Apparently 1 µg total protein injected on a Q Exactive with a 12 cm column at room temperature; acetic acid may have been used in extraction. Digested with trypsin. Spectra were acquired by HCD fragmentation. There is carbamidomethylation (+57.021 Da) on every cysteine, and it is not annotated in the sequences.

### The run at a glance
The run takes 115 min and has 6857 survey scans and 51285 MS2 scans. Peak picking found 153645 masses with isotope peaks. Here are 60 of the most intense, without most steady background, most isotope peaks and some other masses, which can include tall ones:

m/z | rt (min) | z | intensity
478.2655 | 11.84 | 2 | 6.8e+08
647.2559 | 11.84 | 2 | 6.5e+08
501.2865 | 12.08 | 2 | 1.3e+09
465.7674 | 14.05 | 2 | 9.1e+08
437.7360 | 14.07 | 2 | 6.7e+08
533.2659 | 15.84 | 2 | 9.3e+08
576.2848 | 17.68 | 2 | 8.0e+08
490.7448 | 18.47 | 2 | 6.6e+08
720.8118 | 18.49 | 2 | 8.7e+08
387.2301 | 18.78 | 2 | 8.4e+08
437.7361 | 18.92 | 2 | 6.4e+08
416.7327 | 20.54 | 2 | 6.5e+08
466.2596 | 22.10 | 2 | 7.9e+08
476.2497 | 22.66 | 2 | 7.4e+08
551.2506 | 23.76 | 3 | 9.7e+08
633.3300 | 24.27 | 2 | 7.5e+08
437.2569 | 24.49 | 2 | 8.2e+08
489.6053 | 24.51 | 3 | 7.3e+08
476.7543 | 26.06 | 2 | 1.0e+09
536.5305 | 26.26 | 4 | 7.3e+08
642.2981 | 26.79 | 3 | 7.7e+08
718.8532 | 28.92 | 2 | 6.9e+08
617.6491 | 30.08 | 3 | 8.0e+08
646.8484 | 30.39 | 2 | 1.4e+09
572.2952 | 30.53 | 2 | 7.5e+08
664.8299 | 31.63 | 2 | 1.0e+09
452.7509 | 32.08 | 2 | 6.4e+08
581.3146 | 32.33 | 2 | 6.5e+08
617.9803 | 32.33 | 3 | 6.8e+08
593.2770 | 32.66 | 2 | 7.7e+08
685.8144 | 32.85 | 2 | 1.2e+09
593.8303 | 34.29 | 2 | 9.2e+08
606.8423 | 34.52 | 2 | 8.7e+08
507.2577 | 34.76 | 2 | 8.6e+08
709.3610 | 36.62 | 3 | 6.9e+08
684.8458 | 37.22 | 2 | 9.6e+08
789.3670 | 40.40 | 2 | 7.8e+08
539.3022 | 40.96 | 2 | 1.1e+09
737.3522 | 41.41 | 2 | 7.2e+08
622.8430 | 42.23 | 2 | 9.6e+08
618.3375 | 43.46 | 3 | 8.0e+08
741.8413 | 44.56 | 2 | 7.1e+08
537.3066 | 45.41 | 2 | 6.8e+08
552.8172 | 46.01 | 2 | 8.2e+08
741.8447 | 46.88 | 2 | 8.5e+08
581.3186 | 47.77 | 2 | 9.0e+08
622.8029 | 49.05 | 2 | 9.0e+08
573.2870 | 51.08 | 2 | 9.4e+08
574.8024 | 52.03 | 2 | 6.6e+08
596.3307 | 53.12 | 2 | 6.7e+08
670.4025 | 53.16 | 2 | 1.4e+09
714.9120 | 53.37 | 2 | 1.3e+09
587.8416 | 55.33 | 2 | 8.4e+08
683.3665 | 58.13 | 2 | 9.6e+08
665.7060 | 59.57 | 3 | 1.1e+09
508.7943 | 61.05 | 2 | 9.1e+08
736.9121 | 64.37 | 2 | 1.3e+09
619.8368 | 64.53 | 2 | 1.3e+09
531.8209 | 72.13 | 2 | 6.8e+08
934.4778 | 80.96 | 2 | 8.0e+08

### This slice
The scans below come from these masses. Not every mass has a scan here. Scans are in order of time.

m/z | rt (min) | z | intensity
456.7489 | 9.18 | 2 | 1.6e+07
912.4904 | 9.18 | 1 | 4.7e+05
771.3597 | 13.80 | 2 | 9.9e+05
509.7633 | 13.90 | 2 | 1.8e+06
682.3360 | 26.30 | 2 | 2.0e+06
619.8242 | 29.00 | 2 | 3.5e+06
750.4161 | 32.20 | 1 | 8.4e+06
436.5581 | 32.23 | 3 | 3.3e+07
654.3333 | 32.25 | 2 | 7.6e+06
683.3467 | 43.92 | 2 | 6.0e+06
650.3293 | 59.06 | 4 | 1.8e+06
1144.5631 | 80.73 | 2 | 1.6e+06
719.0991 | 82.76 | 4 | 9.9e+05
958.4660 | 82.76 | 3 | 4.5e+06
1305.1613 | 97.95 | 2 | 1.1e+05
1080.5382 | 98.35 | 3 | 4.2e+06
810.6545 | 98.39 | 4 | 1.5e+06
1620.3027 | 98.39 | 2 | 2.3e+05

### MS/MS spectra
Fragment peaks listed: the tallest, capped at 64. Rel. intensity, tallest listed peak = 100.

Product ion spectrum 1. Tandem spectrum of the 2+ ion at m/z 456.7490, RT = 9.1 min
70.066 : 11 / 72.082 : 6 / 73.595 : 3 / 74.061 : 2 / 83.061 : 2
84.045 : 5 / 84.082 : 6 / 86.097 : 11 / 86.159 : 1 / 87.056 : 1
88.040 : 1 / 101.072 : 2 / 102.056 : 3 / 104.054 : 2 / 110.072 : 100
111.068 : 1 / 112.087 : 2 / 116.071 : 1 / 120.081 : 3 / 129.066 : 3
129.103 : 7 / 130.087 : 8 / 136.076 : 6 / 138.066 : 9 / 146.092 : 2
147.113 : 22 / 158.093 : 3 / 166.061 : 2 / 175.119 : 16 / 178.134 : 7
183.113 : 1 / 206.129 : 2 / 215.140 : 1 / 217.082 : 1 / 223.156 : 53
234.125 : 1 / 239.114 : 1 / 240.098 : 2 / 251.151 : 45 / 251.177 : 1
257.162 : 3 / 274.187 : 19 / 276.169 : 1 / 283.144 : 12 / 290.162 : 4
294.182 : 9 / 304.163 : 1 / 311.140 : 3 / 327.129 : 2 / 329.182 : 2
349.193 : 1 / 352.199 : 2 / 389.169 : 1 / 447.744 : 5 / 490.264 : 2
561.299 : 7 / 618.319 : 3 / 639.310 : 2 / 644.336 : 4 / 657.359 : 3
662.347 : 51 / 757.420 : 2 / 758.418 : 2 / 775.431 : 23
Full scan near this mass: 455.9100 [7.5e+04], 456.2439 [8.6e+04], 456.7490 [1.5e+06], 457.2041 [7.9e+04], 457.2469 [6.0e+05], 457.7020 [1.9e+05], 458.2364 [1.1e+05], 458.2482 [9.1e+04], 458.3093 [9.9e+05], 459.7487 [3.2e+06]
Fragment matches: 72.082: immonium V; 74.061: immonium T; 84.045: immonium E-H2O; 86.097: immonium L/I; 102.056: immonium E; 110.072: immonium H; 112.087: immonium R-NH3; 158.093: y1-NH3; 175.119: y1; 215.140: int LT; 217.082: int SE; 223.156: a2; 251.151: b2; 257.162: y2-NH3; 274.187: y2; 352.199: b3; 389.169: int TASE; 447.744: p-H2O++; 490.264: y4; 561.299: y5; 639.310: b6; 644.336: y6-H2O; 662.347: y6; 757.420: y7-H2O; 775.431: y7
Match: HLTASEVR
How sure: 0.99

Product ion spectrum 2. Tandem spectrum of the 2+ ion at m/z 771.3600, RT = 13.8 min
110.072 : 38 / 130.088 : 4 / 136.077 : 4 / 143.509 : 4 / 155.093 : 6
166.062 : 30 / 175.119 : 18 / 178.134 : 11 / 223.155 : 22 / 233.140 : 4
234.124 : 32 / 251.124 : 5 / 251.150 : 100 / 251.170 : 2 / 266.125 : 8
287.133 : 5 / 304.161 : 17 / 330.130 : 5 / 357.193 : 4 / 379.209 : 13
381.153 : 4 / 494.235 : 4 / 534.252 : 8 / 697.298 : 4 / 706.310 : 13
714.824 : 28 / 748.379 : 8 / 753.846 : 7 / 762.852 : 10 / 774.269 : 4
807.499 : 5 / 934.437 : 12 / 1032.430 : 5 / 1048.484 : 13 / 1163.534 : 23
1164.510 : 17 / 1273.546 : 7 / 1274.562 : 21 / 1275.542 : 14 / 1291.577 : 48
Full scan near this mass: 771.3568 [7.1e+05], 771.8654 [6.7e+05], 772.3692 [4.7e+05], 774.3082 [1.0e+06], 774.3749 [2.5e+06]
Fragment matches: 110.072: immonium H; 175.119: y1; 223.155: a2; 233.140: b2-H2O; 251.150: b2; 266.125: int HQ; 287.133: y2-NH3; 304.161: y2; 379.209: b3; 381.153: int HQD; 494.235: b4; 534.252: y4; 706.310: y12-NH3++; 714.824: y12++; 748.379: y6; 762.852: p-NH3++; 934.437: y8; 1048.484: y9; 1163.534: y10; 1273.546: y11-H2O; 1274.562: y11-NH3; 1291.577: y11
Match: LHQDNGETITEER
How sure: 0.90

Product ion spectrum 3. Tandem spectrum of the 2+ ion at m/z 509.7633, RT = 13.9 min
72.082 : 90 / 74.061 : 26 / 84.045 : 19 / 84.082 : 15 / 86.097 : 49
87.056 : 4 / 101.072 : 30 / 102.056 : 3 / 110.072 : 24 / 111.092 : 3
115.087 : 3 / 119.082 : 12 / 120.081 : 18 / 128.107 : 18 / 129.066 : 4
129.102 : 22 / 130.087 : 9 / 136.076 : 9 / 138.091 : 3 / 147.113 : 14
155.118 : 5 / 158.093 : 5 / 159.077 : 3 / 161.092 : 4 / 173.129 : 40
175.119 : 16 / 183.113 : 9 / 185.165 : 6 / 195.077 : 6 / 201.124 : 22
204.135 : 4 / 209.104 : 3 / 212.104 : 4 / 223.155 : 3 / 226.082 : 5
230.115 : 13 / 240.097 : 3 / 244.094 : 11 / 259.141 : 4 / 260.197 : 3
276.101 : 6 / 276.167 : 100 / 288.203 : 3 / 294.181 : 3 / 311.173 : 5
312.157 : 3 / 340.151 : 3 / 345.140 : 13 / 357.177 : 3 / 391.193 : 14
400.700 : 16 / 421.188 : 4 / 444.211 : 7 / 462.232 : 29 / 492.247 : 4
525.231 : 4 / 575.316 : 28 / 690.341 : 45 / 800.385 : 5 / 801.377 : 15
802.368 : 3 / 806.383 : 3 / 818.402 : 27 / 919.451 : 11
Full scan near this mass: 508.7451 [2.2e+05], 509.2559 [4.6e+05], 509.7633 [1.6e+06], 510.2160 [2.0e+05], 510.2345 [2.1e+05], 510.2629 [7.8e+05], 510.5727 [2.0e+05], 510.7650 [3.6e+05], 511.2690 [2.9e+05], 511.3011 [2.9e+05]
Fragment matches: 72.082: immonium V; 74.061: immonium T; 84.045: immonium Q-NH3; 86.097: immonium L/I; 101.072: immonium Q; 158.093: y1-NH3; 173.129: a2; 175.119: y1; 183.113: b2-H2O; 201.124: b2; 212.104: int TQ-H2O; 230.115: int TQ; 244.094: int QD; 259.141: y2-NH3; 276.167: y2; 311.173: b3-H2O; 312.157: b3-NH3; 345.140: int TQD; 357.177: int QDI; 391.193: y3; 400.700: y7-H2O++; 444.211: b4; 462.232: y4; 575.316: y5; 690.341: y6; 800.385: y7-H2O; 801.377: y7-NH3; 818.402: y7; 919.451: y8
Match: VTQDIADTR
How sure: 0.99

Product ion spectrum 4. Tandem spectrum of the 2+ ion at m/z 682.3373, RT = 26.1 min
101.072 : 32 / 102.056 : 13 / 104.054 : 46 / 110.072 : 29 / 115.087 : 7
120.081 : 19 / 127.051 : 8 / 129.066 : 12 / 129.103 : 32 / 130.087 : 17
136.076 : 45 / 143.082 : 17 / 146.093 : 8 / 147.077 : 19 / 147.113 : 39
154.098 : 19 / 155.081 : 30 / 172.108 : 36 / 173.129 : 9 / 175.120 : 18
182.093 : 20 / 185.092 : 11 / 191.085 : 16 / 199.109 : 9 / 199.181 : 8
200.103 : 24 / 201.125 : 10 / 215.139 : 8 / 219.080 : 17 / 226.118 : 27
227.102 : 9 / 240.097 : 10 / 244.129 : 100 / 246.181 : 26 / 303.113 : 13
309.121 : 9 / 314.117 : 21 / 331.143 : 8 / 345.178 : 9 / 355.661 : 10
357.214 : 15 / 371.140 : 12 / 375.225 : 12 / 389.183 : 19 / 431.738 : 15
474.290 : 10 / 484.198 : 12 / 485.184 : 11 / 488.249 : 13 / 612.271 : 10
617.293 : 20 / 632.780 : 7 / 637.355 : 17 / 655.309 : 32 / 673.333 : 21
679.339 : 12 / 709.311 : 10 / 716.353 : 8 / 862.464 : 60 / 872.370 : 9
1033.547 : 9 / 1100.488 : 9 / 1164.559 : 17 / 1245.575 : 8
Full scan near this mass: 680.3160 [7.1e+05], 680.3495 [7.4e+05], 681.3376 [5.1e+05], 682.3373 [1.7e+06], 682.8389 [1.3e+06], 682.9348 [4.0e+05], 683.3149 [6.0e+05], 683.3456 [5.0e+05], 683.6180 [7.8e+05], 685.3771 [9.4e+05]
Fragment matches: 101.072: a1; 102.056: immonium E; 104.054: immonium M; 129.103: y1-H2O; 130.087: y1-NH3; 136.076: immonium Y; 147.113: y1; 172.108: a2; 182.093: b2-H2O; 200.103: b2; 226.118: int PQ; 246.181: y2; 303.113: int MGN; 314.117: b3-NH3; 331.143: b3; 357.214: y3-H2O; 371.140: b4-NH3; 375.225: y3; 389.183: int PQY; 431.738: y7++; 474.290: y4; 484.198: b5-H2O; 485.184: b5-NH3; 488.249: int PQYV; 617.293: int PQYVE; 637.355: y5; 673.333: p-H2O++; 709.311: b7-H2O; 862.464: y7; 872.370: b8-H2O; 1033.547: y9; 1100.488: b10-H2O; 1164.559: y10
Match: QAMGNPQYVEVK
How sure: 0.99

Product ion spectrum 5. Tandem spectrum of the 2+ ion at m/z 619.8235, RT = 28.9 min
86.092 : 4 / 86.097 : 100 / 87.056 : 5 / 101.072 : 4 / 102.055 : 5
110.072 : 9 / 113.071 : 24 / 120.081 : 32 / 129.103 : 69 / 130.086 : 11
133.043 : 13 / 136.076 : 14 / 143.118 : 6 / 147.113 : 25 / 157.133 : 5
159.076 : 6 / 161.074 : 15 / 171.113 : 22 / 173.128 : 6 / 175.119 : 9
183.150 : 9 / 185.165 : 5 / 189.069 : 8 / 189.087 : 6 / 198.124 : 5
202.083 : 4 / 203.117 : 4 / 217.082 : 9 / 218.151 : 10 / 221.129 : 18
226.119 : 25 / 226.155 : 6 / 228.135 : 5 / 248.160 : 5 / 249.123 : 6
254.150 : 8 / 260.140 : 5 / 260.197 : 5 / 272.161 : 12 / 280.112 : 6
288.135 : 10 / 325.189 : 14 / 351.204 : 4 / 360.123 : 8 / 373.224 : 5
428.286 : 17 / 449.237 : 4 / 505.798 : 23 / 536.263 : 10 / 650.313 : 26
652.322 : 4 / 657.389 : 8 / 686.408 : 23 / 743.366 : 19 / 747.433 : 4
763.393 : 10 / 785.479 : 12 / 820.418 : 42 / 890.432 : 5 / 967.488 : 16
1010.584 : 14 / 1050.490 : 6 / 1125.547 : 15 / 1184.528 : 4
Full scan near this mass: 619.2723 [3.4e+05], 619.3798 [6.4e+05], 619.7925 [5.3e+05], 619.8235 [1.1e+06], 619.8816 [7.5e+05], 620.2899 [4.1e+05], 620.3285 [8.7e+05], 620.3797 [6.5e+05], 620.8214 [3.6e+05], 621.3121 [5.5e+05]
Fragment matches: 86.097: immonium L/I; 87.056: immonium N; 120.081: immonium F; 129.103: y1-H2O; 130.086: y1-NH3; 143.118: a2; 147.113: y1; 159.076: int GT; 171.113: b2; 189.087: int ST; 202.083: int NS; 221.129: int TF-CO; 228.135: int IN; 248.160: y2; 249.123: int TF; 254.150: b3-H2O; 272.161: b3; 449.237: y4; 536.263: y5; 650.313: y6; 763.393: y7; 820.418: y8; 967.488: y9; 1125.547: y11
Match: IGTFGINSNSTK
How sure: 0.99

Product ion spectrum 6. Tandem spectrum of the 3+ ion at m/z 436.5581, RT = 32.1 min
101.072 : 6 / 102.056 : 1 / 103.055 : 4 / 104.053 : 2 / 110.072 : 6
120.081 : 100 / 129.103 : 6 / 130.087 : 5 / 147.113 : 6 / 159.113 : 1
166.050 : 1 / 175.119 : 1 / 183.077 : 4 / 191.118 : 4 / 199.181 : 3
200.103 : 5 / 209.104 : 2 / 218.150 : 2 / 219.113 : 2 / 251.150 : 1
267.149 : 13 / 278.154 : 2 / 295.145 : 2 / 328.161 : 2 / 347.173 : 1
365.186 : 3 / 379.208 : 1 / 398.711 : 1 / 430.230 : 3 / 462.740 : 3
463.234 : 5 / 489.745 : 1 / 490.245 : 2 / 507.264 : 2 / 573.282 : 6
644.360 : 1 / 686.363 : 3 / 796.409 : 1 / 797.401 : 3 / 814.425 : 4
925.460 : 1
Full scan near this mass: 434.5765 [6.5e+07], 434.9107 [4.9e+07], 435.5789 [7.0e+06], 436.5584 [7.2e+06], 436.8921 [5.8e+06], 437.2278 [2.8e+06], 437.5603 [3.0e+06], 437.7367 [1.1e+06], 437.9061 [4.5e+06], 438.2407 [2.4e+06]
Fragment matches: 101.072: immonium Q; 104.053: immonium M; 110.072: immonium H; 120.081: immonium F; 129.103: y1-H2O; 130.087: y1-NH3; 147.113: y1; 191.118: int FA-CO; 200.103: int AQ; 209.104: int HA; 219.113: int FA; 251.150: int LH; 267.149: a2; 278.154: y2; 295.145: b2; 328.161: int AQQ; 347.173: y3-H2O; 365.186: y3; 379.208: int QLH; 398.711: y7-H2O++; 462.740: y8-H2O++; 463.234: b8-H2O++; 507.264: y9++; 573.282: y5; 686.363: y6; 796.409: y7-H2O; 797.401: y7-NH3; 814.425: y7; 925.460: b8-H2O
Match: FFAQQLHASMK
How sure: 0.99

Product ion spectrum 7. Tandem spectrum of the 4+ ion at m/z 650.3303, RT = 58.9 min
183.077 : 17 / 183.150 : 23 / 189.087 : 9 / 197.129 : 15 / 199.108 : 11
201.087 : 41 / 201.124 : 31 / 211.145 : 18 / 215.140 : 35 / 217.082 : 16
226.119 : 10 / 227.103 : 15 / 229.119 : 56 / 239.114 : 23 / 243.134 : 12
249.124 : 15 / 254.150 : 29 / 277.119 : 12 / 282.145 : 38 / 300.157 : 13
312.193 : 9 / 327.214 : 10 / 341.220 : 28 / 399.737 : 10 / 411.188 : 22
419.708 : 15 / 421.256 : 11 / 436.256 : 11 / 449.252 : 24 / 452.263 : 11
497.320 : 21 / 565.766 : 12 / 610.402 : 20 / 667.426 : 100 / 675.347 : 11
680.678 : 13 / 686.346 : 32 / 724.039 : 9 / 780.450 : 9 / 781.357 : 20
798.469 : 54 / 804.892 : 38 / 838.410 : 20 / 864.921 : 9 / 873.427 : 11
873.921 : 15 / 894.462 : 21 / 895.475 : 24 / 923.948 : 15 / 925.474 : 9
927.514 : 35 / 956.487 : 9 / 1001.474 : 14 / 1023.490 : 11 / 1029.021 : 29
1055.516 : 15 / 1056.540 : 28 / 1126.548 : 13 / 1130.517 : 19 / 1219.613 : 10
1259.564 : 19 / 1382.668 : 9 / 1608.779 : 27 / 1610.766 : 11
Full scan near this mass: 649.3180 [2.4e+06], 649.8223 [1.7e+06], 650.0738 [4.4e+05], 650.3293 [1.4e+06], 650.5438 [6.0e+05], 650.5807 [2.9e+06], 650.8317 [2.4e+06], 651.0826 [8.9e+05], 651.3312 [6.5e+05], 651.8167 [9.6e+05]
Fragment matches: 183.077: b2-H2O; 183.150: int LP-CO; 197.129: int LT-H2O; 199.108: int PE-CO; 201.087: b2; 201.124: int VE-CO; 211.145: int LP; 215.140: int LT; 227.103: int PE; 229.119: int VE; 239.114: int TH; 243.134: int EL; 282.145: b3-H2O; 300.157: b3; 312.193: int PLT; 327.214: int GIR; 341.220: y3; 399.737: y7++; 411.188: b4-H2O; 449.252: int PLTH; 497.320: y4; 610.402: y5; 667.426: y6; 675.347: int PLTHPE; 686.346: y17+++; 724.039: y18+++; 798.469: y7; 804.892: y13++; 864.921: y14-NH3++; 873.427: y14++; 873.921: y14++ M+1; 923.948: y15++; 927.514: y8; 1029.021: y17++; 1056.540: y9; 1219.613: y10; 1382.668: y11; 1608.779: y13
Match: EAVELPLTHPEYYEEMGIRPPK
How sure: 0.99

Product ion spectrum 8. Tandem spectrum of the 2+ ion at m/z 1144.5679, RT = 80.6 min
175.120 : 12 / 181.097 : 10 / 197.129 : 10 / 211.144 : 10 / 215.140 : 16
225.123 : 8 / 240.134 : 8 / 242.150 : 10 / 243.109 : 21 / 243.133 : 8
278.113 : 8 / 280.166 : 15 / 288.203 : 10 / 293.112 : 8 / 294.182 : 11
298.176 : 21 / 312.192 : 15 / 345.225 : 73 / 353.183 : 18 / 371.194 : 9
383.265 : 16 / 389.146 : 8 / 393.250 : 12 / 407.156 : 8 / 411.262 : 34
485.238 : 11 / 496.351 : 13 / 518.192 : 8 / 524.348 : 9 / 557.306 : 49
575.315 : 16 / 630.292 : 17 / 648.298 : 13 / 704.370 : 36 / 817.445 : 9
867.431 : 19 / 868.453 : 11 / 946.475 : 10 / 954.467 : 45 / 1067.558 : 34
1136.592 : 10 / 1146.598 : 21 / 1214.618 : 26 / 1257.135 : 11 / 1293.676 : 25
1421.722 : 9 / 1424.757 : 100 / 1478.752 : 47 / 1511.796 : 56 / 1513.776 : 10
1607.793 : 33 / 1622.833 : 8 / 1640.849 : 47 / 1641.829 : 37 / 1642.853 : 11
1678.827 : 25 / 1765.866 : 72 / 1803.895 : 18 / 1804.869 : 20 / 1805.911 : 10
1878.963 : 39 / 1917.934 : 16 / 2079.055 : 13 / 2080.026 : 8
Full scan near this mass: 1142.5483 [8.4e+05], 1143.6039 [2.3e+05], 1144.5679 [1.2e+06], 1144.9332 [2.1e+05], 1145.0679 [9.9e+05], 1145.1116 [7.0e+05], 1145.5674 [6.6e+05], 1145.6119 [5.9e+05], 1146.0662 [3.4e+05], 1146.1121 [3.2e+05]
Fragment matches: 175.120: y1; 215.140: a2; 225.123: b2-H2O; 242.150: int IQ; 243.109: int QN; 243.133: b2; 278.113: int NY; 280.166: int SPL-H2O; 288.203: y2; 293.112: int YE; 298.176: int SPL; 345.225: y3; 353.183: b3-H2O; 371.194: b3; 389.146: int NYE-H2O; 407.156: int NYE; 485.238: b4; 557.306: y5; 630.292: b5-H2O; 648.298: b5; 704.370: y6; 867.431: y7; 954.467: y8; 1067.558: y9; 1214.618: y10; 1424.757: y12; 1511.796: y13; 1622.833: y14-H2O; 1640.849: y14; 1803.895: y15; 1917.934: y16
Match: EIQNYESPLFLSYFPDGIR
How sure: 0.99
Probably mixed in: IPTVISAEGQFSLELEGTELR [z=2] - 211.144: b2; 312.192: b3; 411.262: b4; 524.348: b5; 575.315: y5; 817.445: y7; 1146.598: y10; 1293.676: y11; 1421.722: y12; 1478.752: y13; 1607.793: y14; 1678.827: y15; 1765.866: y16; 2079.055: y19

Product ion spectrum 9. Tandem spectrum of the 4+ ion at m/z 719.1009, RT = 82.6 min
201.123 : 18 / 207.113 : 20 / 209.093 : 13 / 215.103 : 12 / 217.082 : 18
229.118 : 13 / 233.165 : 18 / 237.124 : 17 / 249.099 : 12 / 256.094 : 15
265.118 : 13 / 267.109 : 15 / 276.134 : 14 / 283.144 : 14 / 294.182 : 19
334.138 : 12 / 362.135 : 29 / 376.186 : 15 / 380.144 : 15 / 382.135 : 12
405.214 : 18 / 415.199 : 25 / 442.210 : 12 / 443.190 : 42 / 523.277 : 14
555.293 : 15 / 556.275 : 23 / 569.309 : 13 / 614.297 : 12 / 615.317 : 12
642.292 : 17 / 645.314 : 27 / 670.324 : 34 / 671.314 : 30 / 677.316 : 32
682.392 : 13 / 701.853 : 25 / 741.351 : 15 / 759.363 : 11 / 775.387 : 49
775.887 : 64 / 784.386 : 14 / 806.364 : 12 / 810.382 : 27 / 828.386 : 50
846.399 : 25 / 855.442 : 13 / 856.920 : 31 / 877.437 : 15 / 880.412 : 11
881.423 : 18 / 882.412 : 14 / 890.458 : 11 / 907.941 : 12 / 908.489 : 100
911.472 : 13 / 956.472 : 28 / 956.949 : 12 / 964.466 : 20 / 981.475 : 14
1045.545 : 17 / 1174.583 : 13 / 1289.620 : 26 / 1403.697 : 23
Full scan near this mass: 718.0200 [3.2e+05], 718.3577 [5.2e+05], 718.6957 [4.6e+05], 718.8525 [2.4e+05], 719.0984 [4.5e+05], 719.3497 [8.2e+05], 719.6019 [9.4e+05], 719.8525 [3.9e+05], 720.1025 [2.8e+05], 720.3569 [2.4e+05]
Fragment matches: 201.123: int LD-CO; 209.093: b2-NH3; 215.103: int VD; 217.082: int DT; 229.118: int LD; 237.124: int TY-CO; 249.099: int EH-H2O; 265.118: int TY; 267.109: int EH; 276.134: int FQ; 294.182: y2; 362.135: int DTY-H2O; 376.186: int FLD; 380.144: int DTY; 382.135: int DEH; 405.214: y3-NH3; 442.210: b4-H2O; 443.190: b4-NH3; 523.277: y8++; 555.293: b5-H2O; 556.275: b5-NH3; 569.309: y4; 615.317: int PELFQ; 645.314: y10++; 670.324: b6-H2O; 682.392: y5; 701.853: y11++; 741.351: b7-H2O; 759.363: b7; 775.387: y12++; 775.887: y12++ M+1; 828.386: b8-H2O; 846.399: b8; 856.920: y13++; 908.489: y7; 1045.545: y8; 1174.583: y9; 1289.620: y10
Match: QPSFLDASVDTYFIDEHPELFQFK
How sure: 0.99

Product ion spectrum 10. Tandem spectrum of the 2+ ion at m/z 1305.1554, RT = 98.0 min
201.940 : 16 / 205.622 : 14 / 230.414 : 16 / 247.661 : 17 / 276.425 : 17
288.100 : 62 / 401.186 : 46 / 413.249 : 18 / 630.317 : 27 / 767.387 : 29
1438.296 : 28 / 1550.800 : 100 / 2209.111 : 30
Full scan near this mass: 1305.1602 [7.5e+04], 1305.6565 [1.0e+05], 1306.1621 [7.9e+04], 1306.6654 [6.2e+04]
Fragment matches: 288.100: b2; 401.186: b3; 630.317: y5; 767.387: y6; 1550.800: y13; 2209.111: y19
Match: (+42.01)-MNIPSLFVDPFSPLLEHPTEQR
How sure: 0.60

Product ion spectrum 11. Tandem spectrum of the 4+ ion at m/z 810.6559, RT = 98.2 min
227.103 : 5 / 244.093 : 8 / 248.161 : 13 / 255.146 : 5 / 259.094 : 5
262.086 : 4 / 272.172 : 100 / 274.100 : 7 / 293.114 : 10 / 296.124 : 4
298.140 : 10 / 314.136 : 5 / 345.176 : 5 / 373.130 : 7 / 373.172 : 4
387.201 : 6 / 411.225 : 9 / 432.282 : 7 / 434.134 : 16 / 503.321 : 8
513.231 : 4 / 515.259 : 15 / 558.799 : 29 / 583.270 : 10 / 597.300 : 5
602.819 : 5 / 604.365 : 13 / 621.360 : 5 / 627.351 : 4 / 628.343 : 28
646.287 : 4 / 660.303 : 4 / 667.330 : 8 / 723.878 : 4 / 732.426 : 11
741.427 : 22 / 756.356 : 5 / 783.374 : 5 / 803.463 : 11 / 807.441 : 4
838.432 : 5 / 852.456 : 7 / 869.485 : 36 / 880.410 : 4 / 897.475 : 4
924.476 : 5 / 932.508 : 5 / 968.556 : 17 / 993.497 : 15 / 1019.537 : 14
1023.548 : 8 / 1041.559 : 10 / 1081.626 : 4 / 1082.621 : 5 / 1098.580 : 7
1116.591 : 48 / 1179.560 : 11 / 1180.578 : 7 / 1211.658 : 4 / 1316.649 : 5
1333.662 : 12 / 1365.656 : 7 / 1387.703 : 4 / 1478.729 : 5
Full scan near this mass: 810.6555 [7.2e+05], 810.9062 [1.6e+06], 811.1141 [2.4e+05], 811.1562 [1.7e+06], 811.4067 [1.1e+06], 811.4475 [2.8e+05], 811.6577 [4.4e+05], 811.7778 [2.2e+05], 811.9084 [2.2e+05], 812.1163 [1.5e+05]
Fragment matches: 244.093: b3; 248.161: y2; 296.124: int PSE-H2O; 298.140: int PEA; 314.136: int PSE; 373.130: b4; 373.172: int TGDV; 411.225: int LPEA; 432.282: y4; 434.134: int CTGD; 503.321: y5; 513.231: int PSEAQ; 558.799: y11++; 583.270: b6; 597.300: int PEAIW; 604.365: y6; 621.360: int PLPEAI; 732.426: y7; 803.463: y8; 880.410: b9; 932.508: y9; 993.497: b10; 1019.537: y10; 1098.580: y11-H2O; 1116.591: y11; 1179.560: b11; 1365.656: b12; 1387.703: y14; 1478.729: b13
Match: GGEEPLPEAIWWLLCTGDVPSEAQTAAITK
How sure: 0.99

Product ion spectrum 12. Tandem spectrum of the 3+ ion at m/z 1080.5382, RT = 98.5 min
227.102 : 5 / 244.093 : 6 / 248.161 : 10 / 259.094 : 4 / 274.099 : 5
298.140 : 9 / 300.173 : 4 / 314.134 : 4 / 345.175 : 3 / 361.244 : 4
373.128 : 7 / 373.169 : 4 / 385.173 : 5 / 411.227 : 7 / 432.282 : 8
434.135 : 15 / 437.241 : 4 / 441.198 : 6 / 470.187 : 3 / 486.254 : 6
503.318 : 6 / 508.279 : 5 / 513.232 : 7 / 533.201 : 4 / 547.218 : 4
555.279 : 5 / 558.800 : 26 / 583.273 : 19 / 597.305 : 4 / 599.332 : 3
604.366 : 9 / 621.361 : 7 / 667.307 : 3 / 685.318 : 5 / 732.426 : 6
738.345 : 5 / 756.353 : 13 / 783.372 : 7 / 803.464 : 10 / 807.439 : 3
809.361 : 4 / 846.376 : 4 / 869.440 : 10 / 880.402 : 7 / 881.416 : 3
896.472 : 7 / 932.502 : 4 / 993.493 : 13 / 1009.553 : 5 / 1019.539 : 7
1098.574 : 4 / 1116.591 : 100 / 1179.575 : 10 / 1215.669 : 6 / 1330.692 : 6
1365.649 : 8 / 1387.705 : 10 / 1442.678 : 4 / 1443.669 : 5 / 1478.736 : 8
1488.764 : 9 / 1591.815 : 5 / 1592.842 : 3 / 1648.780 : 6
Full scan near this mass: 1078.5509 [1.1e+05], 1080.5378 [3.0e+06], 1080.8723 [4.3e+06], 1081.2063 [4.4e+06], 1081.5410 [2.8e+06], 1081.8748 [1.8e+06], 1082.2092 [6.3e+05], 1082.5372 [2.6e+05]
The same neutral mass as scan 11, at another charge and at about the same time. Shared peaks include scan 11's y6, y7, y8, y9, y10, y11, y11++ and y14.
Fragment matches: 227.102: int EP; 244.093: b3; 248.161: y2; 259.094: int EE; 298.140: int PEA; 300.173: int IW; 314.134: int PSE; 361.244: y3; 373.169: int WW; 385.173: int PSEA; 411.227: int LPEA; 432.282: y4; 434.135: int CTGD; 437.241: int EPLP; 470.187: b5; 486.254: int IWW; 503.318: y5; 508.279: int PLPEA; 513.232: int PSEAQ; 555.279: a6; 558.800: y11++; 583.273: b6; 597.305: int PEAIW; 599.332: y12-H2O++; 604.366: y6; 621.361: int PLPEAI; 732.426: y7; 803.464: y8; 809.361: b8; 880.402: b9; 932.502: y9; 993.493: b10; 1019.539: y10; 1098.574: y11-H2O; 1116.591: y11; 1179.575: b11; 1215.669: y12; 1330.692: y13; 1365.649: b12; 1387.705: y14; 1478.736: b13; 1488.764: y15; 1591.815: b14; 1648.780: y16
Match: GGEEPLPEAIWWLLCTGDVPSEAQTAAITK
How sure: 0.99

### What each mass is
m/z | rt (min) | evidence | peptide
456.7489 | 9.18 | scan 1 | HLTASEVR
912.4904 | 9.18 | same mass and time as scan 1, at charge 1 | HLTASEVR
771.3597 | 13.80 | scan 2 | LHQDNGETITEER
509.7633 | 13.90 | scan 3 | VTQDIADTR
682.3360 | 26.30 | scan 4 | QAMGNPQYVEVK
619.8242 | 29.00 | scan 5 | IGTFGINSNSTK
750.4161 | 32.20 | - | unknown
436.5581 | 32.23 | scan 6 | FFAQQLHASMK
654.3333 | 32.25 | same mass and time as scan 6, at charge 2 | FFAQQLHASMK
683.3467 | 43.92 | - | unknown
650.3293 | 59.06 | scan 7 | EAVELPLTHPEYYEEMGIRPPK
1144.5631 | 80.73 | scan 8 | EIQNYESPLFLSYFPDGIR
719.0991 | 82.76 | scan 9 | QPSFLDASVDTYFIDEHPELFQFK
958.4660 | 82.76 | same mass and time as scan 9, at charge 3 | QPSFLDASVDTYFIDEHPELFQFK
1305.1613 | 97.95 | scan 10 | (+42.01)-MNIPSLFVDPFSPLLEHPTEQR (uncertain)
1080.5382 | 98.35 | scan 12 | GGEEPLPEAIWWLLCTGDVPSEAQTAAITK
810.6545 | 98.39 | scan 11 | GGEEPLPEAIWWLLCTGDVPSEAQTAAITK
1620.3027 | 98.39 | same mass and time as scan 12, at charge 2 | GGEEPLPEAIWWLLCTGDVPSEAQTAAITK